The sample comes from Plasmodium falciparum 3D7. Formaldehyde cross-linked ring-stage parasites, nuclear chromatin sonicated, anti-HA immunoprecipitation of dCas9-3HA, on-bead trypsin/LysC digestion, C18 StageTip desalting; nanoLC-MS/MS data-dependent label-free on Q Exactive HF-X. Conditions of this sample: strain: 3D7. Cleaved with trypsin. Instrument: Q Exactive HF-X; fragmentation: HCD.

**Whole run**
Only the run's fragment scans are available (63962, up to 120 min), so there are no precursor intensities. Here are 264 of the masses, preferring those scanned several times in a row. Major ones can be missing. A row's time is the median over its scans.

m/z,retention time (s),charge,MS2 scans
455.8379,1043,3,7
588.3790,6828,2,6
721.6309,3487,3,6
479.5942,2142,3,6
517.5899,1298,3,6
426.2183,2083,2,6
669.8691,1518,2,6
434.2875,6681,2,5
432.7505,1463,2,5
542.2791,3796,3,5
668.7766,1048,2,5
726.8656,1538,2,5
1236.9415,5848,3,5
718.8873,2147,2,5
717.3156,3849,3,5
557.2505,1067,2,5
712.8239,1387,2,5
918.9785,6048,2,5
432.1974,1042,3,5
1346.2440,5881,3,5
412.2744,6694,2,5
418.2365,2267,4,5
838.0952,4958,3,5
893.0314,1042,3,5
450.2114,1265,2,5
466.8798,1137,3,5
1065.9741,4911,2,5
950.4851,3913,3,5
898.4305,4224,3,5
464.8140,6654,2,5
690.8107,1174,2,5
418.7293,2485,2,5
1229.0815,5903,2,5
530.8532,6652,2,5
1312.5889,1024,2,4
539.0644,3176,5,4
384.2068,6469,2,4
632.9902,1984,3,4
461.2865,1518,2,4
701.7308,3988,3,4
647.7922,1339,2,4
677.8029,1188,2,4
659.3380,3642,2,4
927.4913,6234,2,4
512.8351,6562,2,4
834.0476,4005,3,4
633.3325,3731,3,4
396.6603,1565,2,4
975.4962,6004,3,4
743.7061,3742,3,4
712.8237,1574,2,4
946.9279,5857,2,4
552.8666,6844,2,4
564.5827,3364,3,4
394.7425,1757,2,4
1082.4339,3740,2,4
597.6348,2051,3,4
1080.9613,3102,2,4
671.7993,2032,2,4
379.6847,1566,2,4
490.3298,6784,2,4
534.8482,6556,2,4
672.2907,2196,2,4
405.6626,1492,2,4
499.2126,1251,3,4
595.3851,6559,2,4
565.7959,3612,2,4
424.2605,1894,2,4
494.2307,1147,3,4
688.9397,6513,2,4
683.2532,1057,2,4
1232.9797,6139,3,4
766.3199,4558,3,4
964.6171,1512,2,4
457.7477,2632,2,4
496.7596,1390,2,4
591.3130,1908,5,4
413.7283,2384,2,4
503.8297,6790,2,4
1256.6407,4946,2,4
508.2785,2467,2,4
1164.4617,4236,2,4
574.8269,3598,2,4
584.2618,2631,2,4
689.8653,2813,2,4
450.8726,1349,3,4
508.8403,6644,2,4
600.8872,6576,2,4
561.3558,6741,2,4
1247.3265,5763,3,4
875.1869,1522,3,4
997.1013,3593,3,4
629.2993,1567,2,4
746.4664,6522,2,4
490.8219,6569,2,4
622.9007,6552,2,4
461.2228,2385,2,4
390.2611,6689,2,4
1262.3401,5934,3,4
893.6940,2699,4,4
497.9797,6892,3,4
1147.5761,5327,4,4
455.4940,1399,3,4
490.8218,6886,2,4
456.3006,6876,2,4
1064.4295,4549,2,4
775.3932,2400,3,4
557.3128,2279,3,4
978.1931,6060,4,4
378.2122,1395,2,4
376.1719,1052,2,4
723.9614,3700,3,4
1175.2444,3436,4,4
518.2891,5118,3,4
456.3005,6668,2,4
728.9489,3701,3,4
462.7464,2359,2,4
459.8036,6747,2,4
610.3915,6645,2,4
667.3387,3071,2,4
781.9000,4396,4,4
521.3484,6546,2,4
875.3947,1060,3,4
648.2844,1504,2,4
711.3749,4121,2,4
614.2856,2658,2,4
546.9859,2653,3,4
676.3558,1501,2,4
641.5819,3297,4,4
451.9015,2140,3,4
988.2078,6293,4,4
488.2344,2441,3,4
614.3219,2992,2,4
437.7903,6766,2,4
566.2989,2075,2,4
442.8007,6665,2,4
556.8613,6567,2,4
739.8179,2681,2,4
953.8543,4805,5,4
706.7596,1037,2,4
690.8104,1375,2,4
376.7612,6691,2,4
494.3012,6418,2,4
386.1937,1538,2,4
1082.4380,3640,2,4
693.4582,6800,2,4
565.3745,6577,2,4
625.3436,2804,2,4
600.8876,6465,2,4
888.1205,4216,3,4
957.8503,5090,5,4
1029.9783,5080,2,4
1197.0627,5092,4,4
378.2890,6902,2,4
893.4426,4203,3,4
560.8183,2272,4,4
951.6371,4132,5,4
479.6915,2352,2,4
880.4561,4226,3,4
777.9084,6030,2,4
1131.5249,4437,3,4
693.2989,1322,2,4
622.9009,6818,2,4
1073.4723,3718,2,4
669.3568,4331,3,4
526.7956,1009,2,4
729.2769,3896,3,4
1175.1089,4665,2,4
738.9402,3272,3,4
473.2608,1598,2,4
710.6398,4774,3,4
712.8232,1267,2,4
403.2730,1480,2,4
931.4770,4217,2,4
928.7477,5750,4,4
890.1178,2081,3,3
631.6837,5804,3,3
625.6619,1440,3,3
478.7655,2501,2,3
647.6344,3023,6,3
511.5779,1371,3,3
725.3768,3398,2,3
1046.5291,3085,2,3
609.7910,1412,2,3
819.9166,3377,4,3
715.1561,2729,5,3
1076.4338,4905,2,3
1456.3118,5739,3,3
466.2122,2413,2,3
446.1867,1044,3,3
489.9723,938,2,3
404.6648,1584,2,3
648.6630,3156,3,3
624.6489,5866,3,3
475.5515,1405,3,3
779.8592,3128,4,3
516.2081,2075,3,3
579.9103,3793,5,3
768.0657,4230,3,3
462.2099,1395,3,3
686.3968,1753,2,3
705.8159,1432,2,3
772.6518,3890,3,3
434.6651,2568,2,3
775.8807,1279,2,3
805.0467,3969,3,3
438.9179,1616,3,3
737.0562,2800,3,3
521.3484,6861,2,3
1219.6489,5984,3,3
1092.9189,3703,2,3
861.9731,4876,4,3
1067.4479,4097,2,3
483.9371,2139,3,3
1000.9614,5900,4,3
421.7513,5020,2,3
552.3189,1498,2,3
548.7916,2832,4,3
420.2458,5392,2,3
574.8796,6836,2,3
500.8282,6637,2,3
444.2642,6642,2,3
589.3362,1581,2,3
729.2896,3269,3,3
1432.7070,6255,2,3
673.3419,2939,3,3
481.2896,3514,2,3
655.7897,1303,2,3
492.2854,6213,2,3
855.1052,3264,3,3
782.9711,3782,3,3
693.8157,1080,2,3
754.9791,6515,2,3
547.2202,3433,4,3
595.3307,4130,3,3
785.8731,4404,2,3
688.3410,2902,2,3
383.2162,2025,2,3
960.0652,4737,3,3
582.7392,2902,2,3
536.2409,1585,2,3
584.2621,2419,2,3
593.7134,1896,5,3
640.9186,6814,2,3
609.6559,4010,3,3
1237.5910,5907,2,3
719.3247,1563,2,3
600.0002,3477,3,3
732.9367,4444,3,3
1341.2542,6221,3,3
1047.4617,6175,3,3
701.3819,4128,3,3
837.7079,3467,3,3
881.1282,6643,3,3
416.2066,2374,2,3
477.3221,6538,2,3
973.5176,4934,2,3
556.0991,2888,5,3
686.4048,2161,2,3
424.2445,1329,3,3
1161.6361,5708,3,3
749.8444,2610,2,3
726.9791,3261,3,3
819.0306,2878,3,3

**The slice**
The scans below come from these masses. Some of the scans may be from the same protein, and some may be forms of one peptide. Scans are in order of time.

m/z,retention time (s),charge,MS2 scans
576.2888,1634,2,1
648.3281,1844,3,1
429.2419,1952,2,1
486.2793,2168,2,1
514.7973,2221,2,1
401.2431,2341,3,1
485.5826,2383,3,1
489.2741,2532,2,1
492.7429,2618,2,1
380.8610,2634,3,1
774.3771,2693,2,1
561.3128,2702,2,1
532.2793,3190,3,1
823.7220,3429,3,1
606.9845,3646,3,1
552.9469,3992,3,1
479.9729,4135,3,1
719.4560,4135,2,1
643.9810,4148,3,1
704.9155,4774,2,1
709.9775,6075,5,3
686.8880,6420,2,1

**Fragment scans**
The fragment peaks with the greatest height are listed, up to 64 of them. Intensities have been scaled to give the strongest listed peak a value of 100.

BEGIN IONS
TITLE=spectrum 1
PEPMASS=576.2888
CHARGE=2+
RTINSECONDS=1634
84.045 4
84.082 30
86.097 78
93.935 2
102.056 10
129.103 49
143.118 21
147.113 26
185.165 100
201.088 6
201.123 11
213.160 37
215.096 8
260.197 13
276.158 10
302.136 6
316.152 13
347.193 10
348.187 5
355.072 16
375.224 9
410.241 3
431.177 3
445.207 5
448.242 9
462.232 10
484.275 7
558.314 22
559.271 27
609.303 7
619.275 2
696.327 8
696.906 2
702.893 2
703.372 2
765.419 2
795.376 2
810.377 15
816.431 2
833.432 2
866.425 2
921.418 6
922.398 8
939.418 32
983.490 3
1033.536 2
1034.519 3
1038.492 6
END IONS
Sequence: IVENSFNNSK (confidence 0.99)
From: Calcium-dependent protein kinase 4 (CDPK4, Q8IBS5)
Interpreted peaks: immonium E-H2O (84.045), immonium K-NH3 (84.082), immonium L/I (86.097), immonium E (102.056), y1-H2O (129.103), y1 (147.113), a2 (185.165), b2 (213.160), y3 (348.187), y4-NH3 (445.207), y4 (462.232), y5 (609.303), y6 (696.327), y7 (810.377), y8-H2O (921.418), y8-NH3 (922.398), y8 (939.418), y9 (1038.492)

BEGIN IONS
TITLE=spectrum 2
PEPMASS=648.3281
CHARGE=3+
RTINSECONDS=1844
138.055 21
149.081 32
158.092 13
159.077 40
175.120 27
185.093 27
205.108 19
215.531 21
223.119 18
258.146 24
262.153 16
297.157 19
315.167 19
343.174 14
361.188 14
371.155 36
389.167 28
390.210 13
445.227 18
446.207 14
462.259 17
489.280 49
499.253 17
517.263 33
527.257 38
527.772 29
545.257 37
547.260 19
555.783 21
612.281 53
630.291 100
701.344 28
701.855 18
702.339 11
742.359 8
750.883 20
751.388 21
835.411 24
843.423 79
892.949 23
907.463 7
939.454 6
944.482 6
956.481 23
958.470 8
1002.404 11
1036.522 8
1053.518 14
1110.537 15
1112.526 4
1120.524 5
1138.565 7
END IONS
Sequence: SAVGQVGRDENNNIVQSR (confidence 0.99)
From: Transcription elongation factor SPT5, putative (PF3D7_0610900, C6KSV4)
Interpreted peaks: y1-NH3 (158.092), b2 (159.077), y1 (175.120), b3 (258.146), y2 (262.153), b4-H2O (297.157), b4 (315.167), y3 (390.210), y4 (489.280), y12++ (701.344), y13-NH3++ (742.359), y13++ (750.883), y13++ 13C (751.388), y15++ (843.423), y16++ (892.949), y8 (944.482)

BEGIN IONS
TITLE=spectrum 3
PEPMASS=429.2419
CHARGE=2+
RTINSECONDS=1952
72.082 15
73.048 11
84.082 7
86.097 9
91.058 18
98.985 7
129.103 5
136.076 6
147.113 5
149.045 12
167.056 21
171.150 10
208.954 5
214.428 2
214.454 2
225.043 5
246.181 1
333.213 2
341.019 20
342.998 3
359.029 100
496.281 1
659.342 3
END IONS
Sequence: VVYYSVK (confidence 0.99)
From: Protein CINCH (PF3D7_0407800, Q9U0K8)
Interpreted peaks: immonium V (72.082), immonium K-NH3 (84.082), y1-H2O (129.103), immonium Y (136.076), y1 (147.113), a2 (171.150), y2 (246.181), y3 (333.213), y4 (496.281), y5 (659.342)

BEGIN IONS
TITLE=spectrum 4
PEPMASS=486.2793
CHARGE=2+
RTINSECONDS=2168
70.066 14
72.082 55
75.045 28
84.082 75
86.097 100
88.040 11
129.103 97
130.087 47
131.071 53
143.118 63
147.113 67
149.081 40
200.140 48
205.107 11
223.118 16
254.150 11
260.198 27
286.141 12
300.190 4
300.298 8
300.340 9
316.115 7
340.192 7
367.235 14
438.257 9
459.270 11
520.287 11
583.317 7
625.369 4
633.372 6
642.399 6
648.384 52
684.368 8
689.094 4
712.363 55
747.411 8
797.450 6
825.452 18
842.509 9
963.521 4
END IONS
Sequence: [Acetyl]-SSIRPELK (confidence 0.85); alternatively anything else (confidence 0.15)
From: Protein CINCH (PF3D7_0407800, Q9U0K8)
Interpreted peaks: immonium P (70.066), immonium K-NH3 (84.082), immonium L/I (86.097), y1-H2O (129.103), y1-NH3 (130.087), y1 (147.113), y2 (260.198), b5 (583.317), y5-NH3 (625.369), y5 (642.399), a6 (684.368), b6 (712.363), a7 (797.450), b7 (825.452), y7 (842.509)

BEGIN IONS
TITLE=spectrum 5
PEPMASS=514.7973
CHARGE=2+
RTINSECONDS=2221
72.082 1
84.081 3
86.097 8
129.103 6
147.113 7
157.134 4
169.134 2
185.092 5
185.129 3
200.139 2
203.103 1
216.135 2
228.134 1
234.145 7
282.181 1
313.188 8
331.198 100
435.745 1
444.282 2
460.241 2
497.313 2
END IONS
Sequence: NLAIGIYHK (confidence 0.30); alternatively IQENVIPSK selected as M+1 (confidence 0.10); alternatively anything else (confidence 0.60)
More than one sequence is compatible with the scan.
From: Transcription elongation factor SPT5, putative (PF3D7_0610900, C6KSV4), if the peptide is right
Interpreted peaks (best match): immonium K-NH3 (84.081), immonium L/I (86.097), y1-H2O (129.103), y1 (147.113), a2 (200.139), b2 (228.134)

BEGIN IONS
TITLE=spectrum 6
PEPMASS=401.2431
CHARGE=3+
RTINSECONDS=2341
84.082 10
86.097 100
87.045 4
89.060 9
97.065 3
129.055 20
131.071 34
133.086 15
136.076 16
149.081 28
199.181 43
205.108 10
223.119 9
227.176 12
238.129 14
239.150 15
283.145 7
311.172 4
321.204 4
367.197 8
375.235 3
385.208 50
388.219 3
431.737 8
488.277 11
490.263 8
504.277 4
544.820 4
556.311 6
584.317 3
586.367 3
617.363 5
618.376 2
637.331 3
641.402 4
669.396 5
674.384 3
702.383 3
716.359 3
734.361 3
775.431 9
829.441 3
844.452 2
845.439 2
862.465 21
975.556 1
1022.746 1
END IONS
Sequence: LLLSTERLEK (confidence 0.99)
From: Calcium-dependent protein kinase 4 (CDPK4, Q8IBS5)
Interpreted peaks: immonium K-NH3 (84.082), immonium L/I (86.097), a2 (199.181), b2 (227.176), y6++ (388.219), y7++ (431.737), y8++ (488.277), y9++ (544.820), y5 (674.384), y6 (775.431), y7-H2O (844.452), y7-NH3 (845.439), y7 (862.465), y8 (975.556)

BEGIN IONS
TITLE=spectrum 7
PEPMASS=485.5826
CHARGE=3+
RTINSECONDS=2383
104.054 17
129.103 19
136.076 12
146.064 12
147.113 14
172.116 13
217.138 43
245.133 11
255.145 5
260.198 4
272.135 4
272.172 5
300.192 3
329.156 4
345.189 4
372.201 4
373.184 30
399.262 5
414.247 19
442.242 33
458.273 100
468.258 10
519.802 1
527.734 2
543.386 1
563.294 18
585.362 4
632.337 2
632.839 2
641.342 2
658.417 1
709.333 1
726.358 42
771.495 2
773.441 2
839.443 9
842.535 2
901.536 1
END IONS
Sequence: [Acetyl]-MENHKDDAVLLK (confidence 0.90)
From: Pyridoxal 5'-phosphate synthase subunit Pdx1 (pdx1, C6KT50)
Interpreted peaks: immonium M (104.054), y1-H2O (129.103), a1 (146.064), y1 (147.113), y2 (260.198), y9++ (519.802), y5 (543.386), y11-H2O++ (632.337), y11-H2O++ 13C (632.839), y11++ (641.342), y6 (658.417), y7 (773.441), y8 (901.536)

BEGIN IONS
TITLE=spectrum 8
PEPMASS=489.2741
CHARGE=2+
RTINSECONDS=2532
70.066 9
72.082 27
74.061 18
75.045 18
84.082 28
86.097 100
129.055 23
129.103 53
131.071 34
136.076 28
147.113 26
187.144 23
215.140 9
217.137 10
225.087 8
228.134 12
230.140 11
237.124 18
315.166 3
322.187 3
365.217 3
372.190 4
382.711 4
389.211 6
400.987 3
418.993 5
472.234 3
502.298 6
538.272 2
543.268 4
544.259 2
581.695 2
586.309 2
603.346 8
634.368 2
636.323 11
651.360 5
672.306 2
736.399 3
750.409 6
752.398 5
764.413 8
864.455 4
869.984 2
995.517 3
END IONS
Sequence: INFTINQK (confidence 0.99)
From: AMMECR1 domain-containing protein (PF3D7_1333400, C0H5F2)
Interpreted peaks: immonium T (74.061), immonium K-NH3 (84.082), immonium L/I (86.097), y1-H2O (129.103), y1 (147.113), b2 (228.134), y3-NH3 (372.190), y3 (389.211), y4 (502.298), y5-NH3 (586.309), y5 (603.346), y6 (750.409), y7 (864.455)

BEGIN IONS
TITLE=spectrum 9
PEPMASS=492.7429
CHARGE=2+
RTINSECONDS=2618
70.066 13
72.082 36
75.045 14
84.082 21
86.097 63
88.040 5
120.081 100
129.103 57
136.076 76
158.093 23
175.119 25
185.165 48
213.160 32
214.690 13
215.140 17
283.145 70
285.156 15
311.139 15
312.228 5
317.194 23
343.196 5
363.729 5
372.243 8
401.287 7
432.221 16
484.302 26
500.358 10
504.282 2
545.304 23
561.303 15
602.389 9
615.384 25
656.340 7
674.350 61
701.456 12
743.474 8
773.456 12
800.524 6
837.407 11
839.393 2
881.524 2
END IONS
Sequence: FYEIDAAR (confidence 0.99)
From: Calcium-dependent protein kinase 4 (CDPK4, Q8IBS5)
Interpreted peaks: immonium L/I (86.097), immonium D (88.040), immonium F (120.081), immonium Y (136.076), y1-NH3 (158.093), y1 (175.119), a2 (283.145), b2 (311.139), y3 (317.194), y4 (432.221), y5 (545.304), y6-H2O (656.340), y6 (674.350), y7 (837.407)

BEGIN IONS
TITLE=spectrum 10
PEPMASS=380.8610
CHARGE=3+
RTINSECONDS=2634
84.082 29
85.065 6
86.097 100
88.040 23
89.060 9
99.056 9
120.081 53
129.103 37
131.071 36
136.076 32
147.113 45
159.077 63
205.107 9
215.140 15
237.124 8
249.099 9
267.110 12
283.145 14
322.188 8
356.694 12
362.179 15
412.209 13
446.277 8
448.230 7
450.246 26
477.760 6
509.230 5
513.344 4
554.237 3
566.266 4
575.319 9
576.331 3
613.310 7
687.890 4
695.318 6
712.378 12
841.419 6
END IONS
Sequence: DALEHEWIK (confidence 0.99)
From: Calcium-dependent protein kinase 4 (CDPK4, Q8IBS5)
Interpreted peaks: immonium K-NH3 (84.082), immonium L/I (86.097), a1 (88.040), y1-H2O (129.103), y1 (147.113), a2 (159.077), int. EH-H2O (249.099), int. EH (267.110), y5++ (356.694), y6-H2O++ (412.209), y3 (446.277), y7++ (477.760), b5 (566.266), y4 (575.319), y5 (712.378), y6 (841.419)

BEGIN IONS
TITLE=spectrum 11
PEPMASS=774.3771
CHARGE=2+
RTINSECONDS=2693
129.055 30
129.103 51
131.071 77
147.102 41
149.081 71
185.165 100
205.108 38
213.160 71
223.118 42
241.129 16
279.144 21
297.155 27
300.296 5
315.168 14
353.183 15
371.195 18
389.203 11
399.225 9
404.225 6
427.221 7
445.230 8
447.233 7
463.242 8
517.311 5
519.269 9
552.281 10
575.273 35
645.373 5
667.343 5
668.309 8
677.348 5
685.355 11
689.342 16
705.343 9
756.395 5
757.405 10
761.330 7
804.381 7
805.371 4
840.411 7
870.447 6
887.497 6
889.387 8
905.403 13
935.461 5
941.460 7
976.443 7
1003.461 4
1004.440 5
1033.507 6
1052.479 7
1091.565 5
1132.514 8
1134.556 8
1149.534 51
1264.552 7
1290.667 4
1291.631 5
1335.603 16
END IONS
Sequence: LVADPFTDHYQNK (confidence 0.99)
From: RNA-binding protein musashi, putative (PF3D7_0916700, Q8I2Y5)
Interpreted peaks: y1-H2O (129.103), a2 (185.165), b2 (213.160), b4 (399.225), y4 (552.281), y9++ (575.273), y11++ (668.309), y5 (689.342), int. PFTDHY (761.330), y7 (905.403), y8 (1052.479), y9-NH3 (1132.514), y9 (1149.534), y10 (1264.552), y11 (1335.603)

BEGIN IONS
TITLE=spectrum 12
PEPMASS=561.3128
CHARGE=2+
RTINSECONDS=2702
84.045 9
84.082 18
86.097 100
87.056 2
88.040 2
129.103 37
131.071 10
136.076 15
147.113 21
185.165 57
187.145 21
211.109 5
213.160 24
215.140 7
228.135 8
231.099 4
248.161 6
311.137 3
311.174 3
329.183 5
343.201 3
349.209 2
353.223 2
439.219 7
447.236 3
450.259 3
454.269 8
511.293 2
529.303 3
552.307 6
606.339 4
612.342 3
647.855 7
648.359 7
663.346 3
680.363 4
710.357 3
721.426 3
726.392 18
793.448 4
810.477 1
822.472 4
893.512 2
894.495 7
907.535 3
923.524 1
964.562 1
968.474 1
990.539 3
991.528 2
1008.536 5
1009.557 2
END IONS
Sequence: INTLQIYEK (confidence 0.99)
From: Protein CINCH (PF3D7_0407800, Q9U0K8)
Interpreted peaks: immonium E-H2O (84.045), immonium K-NH3 (84.082), immonium L/I (86.097), immonium N (87.056), y1-H2O (129.103), immonium Y (136.076), y1 (147.113), int. TL-CO (187.145), b2-NH3 (211.109), int. TL (215.140), b2 (228.135), b3-H2O (311.174), b3 (329.183), int. TLQ (343.201), y3 (439.219), y4 (552.307), y5 (680.363), y6 (793.448), y7 (894.495), y8 (1008.536)

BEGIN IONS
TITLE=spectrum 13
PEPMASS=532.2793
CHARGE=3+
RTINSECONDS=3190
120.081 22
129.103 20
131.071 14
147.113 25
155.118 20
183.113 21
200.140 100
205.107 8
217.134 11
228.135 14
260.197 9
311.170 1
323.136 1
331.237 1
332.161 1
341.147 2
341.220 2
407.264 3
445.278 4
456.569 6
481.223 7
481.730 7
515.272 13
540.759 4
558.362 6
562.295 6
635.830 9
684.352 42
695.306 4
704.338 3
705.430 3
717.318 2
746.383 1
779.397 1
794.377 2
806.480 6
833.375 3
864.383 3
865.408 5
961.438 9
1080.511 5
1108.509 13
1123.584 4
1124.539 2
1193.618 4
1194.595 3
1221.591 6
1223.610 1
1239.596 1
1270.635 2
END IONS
Sequence: NIPFSTRDEQFLK (confidence 0.99)
From: RNA-binding protein musashi, putative (PF3D7_0916700, Q8I2Y5)
Interpreted peaks: immonium F (120.081), y1-H2O (129.103), y1 (147.113), a2 (200.140), b2 (228.135), y2 (260.197), int. PFS (332.161), y3 (407.264), y11+++ (456.569), y9++ (562.295), y10++ (635.830), y11++ (684.352), int. PFSTRD (704.338), y6 (779.397), y9 (1123.584), y10 (1270.635)

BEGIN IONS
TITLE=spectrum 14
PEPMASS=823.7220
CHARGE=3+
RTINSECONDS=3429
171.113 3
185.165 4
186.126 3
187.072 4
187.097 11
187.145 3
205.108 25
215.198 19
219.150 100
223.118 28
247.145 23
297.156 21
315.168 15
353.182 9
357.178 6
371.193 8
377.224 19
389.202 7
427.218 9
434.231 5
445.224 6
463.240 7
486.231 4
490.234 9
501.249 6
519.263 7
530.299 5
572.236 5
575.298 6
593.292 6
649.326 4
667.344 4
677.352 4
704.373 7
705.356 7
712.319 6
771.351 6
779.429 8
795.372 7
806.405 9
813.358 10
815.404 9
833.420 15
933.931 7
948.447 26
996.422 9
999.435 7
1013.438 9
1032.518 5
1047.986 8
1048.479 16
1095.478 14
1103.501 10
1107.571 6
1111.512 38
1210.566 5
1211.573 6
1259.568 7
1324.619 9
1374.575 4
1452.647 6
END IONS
Sequence: FVQDLYNHQNVYDENNVVMK (confidence 0.99)
From: Protein CINCH (PF3D7_0407800, Q9U0K8)
Interpreted peaks: a2 (219.150), b2 (247.145), int. QDL (357.178), y3 (377.224), b4 (490.234), y6 (704.373), y13++ (795.372), y7-H2O (815.404), y7 (833.420), y15++ (933.931), y8 (948.447), y17++ (1047.986), y17++ 13C (1048.479), y18-NH3++ (1103.501), y9 (1111.512), y10 (1210.566), y10 13C (1211.573), b10 (1259.568), y11 (1324.619)

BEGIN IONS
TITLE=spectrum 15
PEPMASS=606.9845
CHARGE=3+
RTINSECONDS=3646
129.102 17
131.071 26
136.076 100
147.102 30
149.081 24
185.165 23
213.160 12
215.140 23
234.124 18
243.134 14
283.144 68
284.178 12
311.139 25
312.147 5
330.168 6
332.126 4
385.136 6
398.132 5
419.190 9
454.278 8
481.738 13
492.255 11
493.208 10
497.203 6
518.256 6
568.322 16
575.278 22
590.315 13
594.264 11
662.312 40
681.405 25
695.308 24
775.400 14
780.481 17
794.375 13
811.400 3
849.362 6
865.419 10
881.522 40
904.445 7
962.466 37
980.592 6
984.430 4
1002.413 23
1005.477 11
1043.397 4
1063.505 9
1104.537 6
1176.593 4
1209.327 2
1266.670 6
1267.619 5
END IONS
Sequence: YFIEGDNVTVINGLHK (confidence 0.99)
From: Transcription elongation factor SPT5, putative (PF3D7_0610900, C6KSV4)
Interpreted peaks: y1-H2O (129.102), immonium Y (136.076), a2 (283.144), b2 (311.139), y4 (454.278), y5 (568.322), y6 (681.405), y7 (780.481), y8 (881.522), y9 (980.592), y12 (1266.670)

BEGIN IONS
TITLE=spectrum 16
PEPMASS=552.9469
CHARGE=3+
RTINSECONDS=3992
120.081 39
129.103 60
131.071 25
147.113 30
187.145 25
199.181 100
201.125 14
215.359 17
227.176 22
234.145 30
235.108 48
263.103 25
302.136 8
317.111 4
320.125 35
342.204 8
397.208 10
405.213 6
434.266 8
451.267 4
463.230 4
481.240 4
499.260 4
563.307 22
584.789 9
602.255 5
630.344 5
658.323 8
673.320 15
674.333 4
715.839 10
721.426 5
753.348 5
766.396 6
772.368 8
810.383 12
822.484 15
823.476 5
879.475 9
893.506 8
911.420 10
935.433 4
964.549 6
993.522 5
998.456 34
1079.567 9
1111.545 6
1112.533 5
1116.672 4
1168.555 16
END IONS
Sequence: IIDFGLSTHFEYSK (confidence 0.99)
From: Calcium-dependent protein kinase 4 (CDPK4, Q8IBS5)
Interpreted peaks: immonium F (120.081), y1-H2O (129.103), y1 (147.113), a2 (199.181), int. LS (201.125), b2 (227.176), y2 (234.145), int. DF-CO (235.108), int. DF (263.103), int. DFG (320.125), b3 (342.204), y3 (397.208), int. FGLS (405.213), y10++ (584.789), y11++ (658.323), y5 (673.320), y12++ (715.839), y13++ (772.368), y6 (810.383), y7 (911.420), y8 (998.456), y9 (1111.545), y10 (1168.555)
Looks chimeric with: TLKGETTTEAVDAATAEKVFK (4+), giving b6 (630.344), y6 (721.426), y8 (893.506), y9 (964.549)

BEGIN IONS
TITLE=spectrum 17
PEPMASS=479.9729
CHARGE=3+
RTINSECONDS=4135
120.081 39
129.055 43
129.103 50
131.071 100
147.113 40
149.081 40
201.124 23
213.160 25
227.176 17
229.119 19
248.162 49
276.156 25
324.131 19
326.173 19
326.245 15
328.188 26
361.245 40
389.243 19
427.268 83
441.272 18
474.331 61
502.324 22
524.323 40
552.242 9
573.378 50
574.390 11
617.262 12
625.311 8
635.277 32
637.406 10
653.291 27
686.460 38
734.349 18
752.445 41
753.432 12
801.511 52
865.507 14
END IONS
Sequence: KINAPIDLVLLTK (confidence 0.99)
From: Pyridoxal 5'-phosphate synthase subunit Pdx1 (pdx1, C6KT50)
Interpreted peaks: y1-H2O (129.103), y1 (147.113), y2 (248.162), int. PID (326.173), int. LVL (326.245), int. DLV (328.188), y3 (361.245), b4 (427.268), int. IDLV (441.272), y4 (474.331), b5 (524.323), b6 (637.406), y7 (801.511)

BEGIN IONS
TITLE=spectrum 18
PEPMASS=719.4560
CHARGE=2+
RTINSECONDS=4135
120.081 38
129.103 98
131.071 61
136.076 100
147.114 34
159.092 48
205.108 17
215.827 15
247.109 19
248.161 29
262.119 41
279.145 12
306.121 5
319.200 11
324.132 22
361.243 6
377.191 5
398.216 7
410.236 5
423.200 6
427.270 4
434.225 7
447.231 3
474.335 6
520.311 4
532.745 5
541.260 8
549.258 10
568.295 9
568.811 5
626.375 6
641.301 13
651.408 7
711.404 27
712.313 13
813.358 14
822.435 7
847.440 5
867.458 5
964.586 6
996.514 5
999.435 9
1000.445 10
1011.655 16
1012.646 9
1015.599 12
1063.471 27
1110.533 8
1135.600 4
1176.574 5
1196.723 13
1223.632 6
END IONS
Same neutral mass as scan 17, in a different charge state and at about the same time. Recurring here: scan 17's b4, y1, y2, y3 and y4.
Sequence: KINAPIDLVLLTK (confidence 0.90)
From: Pyridoxal 5'-phosphate synthase subunit Pdx1 (pdx1, C6KT50)
Interpreted peaks: y1-H2O (129.103), y1 (147.114), y2 (248.161), b6++ (319.200), y3 (361.243), b4-NH3 (410.236), b4 (427.270), y4 (474.335), b9 (964.586), y9 (1011.655), y11 (1196.723)

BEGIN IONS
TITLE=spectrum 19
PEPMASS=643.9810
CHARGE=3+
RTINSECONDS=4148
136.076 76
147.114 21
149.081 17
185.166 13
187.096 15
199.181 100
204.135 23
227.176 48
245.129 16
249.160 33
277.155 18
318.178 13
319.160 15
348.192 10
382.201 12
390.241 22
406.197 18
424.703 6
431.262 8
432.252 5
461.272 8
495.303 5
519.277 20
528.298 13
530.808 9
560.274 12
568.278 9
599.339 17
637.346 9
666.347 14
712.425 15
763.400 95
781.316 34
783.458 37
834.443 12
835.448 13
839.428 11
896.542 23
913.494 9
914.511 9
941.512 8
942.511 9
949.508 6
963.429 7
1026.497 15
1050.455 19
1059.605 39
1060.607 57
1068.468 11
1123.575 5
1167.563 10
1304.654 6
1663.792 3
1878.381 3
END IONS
Sequence: KGEYMDGISSVPFLSDGK (confidence 0.99)
From: Protein CINCH (PF3D7_0407800, Q9U0K8)
Interpreted peaks: immonium Y (136.076), y1 (147.114), b3-H2O++ (149.081), y2 (204.135), y3 (319.160), int. FLS (348.192), y7++ (382.201), y4 (406.197), y5 (519.277), int. PFLSD (560.274), y6 (666.347), y7 (763.400), b7 (781.316), y9 (949.508), b9-H2O (963.429), b10-H2O (1050.455), b10 (1068.468), y13-NH3 (1304.654)

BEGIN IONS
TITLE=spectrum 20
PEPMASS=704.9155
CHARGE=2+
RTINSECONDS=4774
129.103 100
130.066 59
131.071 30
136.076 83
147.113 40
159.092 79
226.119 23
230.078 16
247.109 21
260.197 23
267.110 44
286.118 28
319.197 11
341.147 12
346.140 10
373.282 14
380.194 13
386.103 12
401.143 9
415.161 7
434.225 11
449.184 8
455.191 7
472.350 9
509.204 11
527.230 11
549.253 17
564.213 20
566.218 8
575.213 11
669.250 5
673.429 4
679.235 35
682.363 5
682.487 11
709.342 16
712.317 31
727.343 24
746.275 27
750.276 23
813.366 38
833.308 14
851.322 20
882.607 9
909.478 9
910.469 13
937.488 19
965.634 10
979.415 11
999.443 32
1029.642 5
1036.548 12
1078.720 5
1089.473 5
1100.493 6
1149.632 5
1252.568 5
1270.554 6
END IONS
Sequence: [Acetyl]-SHLM[Oxidation]SLPIVLLK (confidence 0.99)
From: T-complex protein 1 subunit eta (MAL3P3.6, O77323)
Interpreted peaks: y1-H2O (129.103), y1 (147.113), y2 (260.197), b2 (267.110), y3 (373.282), b3 (380.194), y4 (472.350), b4 (527.230), y6 (682.487), b6-H2O (709.342), b6 (727.343), y8 (882.607), b8 (937.488), y9 (1029.642), b9 (1036.548), y10-CH4SO (1078.720), b10 (1149.632)

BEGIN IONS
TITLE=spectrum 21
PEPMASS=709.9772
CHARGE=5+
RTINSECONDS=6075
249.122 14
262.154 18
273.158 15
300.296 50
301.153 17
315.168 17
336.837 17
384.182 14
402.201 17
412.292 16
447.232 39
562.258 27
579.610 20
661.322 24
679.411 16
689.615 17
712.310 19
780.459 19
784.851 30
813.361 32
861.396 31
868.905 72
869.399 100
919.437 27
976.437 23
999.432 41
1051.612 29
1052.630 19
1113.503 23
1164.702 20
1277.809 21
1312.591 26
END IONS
Sequence: no reliable match

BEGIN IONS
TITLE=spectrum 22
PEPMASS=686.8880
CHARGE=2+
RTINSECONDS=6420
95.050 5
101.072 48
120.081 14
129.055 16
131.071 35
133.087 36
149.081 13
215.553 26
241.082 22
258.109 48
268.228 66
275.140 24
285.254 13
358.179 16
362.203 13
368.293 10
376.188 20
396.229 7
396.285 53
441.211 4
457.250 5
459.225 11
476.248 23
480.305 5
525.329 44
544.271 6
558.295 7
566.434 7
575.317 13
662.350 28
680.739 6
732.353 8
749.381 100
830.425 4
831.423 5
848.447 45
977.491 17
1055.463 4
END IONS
Sequence: [Myristoyl]-GQEVSSVNNTK (confidence 0.90)
From: Calcium-dependent protein kinase 4 (CDPK4, Q8IBS5)
Interpreted peaks: immonium Q (101.072), int. QE (258.109), b1 (268.228), y3 (362.203), a2 (368.293), b2 (396.285), y4-NH3 (459.225), y4 (476.248), b3 (525.329), y10-H2O++ (544.271), y5-NH3 (558.295), y5 (575.317), y6 (662.350), y7-NH3 (732.353), y7 (749.381), y8-NH3 (831.423), y8 (848.447), y9 (977.491)

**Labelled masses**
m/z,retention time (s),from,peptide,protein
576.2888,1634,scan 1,IVENSFNNSK,CDPK4
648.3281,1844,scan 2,SAVGQVGRDENNNIVQSR,"Transcription elongation factor SPT5, putative (C6KSV4)"
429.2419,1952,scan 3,VVYYSVK,Protein CINCH (Q9U0K8)
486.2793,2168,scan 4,[Acetyl]-SSIRPELK,Protein CINCH (Q9U0K8)
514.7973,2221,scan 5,NLAIGIYHK (only a guess),"Transcription elongation factor SPT5, putative (C6KSV4), if the peptide is right"
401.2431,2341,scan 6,LLLSTERLEK,CDPK4
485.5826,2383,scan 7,[Acetyl]-MENHKDDAVLLK,pdx1
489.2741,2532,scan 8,INFTINQK,AMMECR1 domain-containing protein (C0H5F2)
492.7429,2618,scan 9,FYEIDAAR,CDPK4
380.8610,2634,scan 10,DALEHEWIK,CDPK4
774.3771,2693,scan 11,LVADPFTDHYQNK,"RNA-binding protein musashi, putative (Q8I2Y5)"
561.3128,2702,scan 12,INTLQIYEK,Protein CINCH (Q9U0K8)
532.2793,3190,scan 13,NIPFSTRDEQFLK,"RNA-binding protein musashi, putative (Q8I2Y5)"
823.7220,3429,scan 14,FVQDLYNHQNVYDENNVVMK,Protein CINCH (Q9U0K8)
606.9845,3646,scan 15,YFIEGDNVTVINGLHK,"Transcription elongation factor SPT5, putative (C6KSV4)"
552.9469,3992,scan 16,IIDFGLSTHFEYSK,CDPK4
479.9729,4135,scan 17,KINAPIDLVLLTK,pdx1
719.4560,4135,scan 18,KINAPIDLVLLTK,pdx1
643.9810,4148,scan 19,KGEYMDGISSVPFLSDGK,Protein CINCH (Q9U0K8)
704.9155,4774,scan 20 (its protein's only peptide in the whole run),[Acetyl]-SHLM[Oxidation]SLPIVLLK,MAL3P3.6 (rests on one peptide)
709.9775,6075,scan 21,no label,-
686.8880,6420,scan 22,[Myristoyl]-GQEVSSVNNTK,CDPK4

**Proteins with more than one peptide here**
- Scans 1, 6, 9, 10, 16 and 22: 6 peptides of Calcium-dependent protein kinase 4 (CDPK4, Q8IBS5). These scans cover residues 2-12, 43-52, 165-172, 213-226, 321-329 and 457-466 of its 528 residues.
- Scans 2 and 15: 2 peptides of Transcription elongation factor SPT5, putative (PF3D7_0610900, C6KSV4). These scans cover residues 667-682 and 782-799 of its 1280 residues. Scan 5 may belong here too.
- Scans 3, 4, 12, 14 and 19: 5 peptides of Protein CINCH (PF3D7_0407800, Q9U0K8). These scans cover residues 2-9, 298-317, 321-338, 497-503 and 1472-1480 of its 1960 residues.
- Scans 7, 17 and 18: 2 peptides of Pyridoxal 5'-phosphate synthase subunit Pdx1 (pdx1, C6KT50). These scans cover residues 1-12 and 190-202 of its 301 residues.
- Scans 11 and 13: 2 peptides of RNA-binding protein musashi, putative (PF3D7_0916700, Q8I2Y5). These scans cover residues 147-159 and 213-225 of its 388 residues.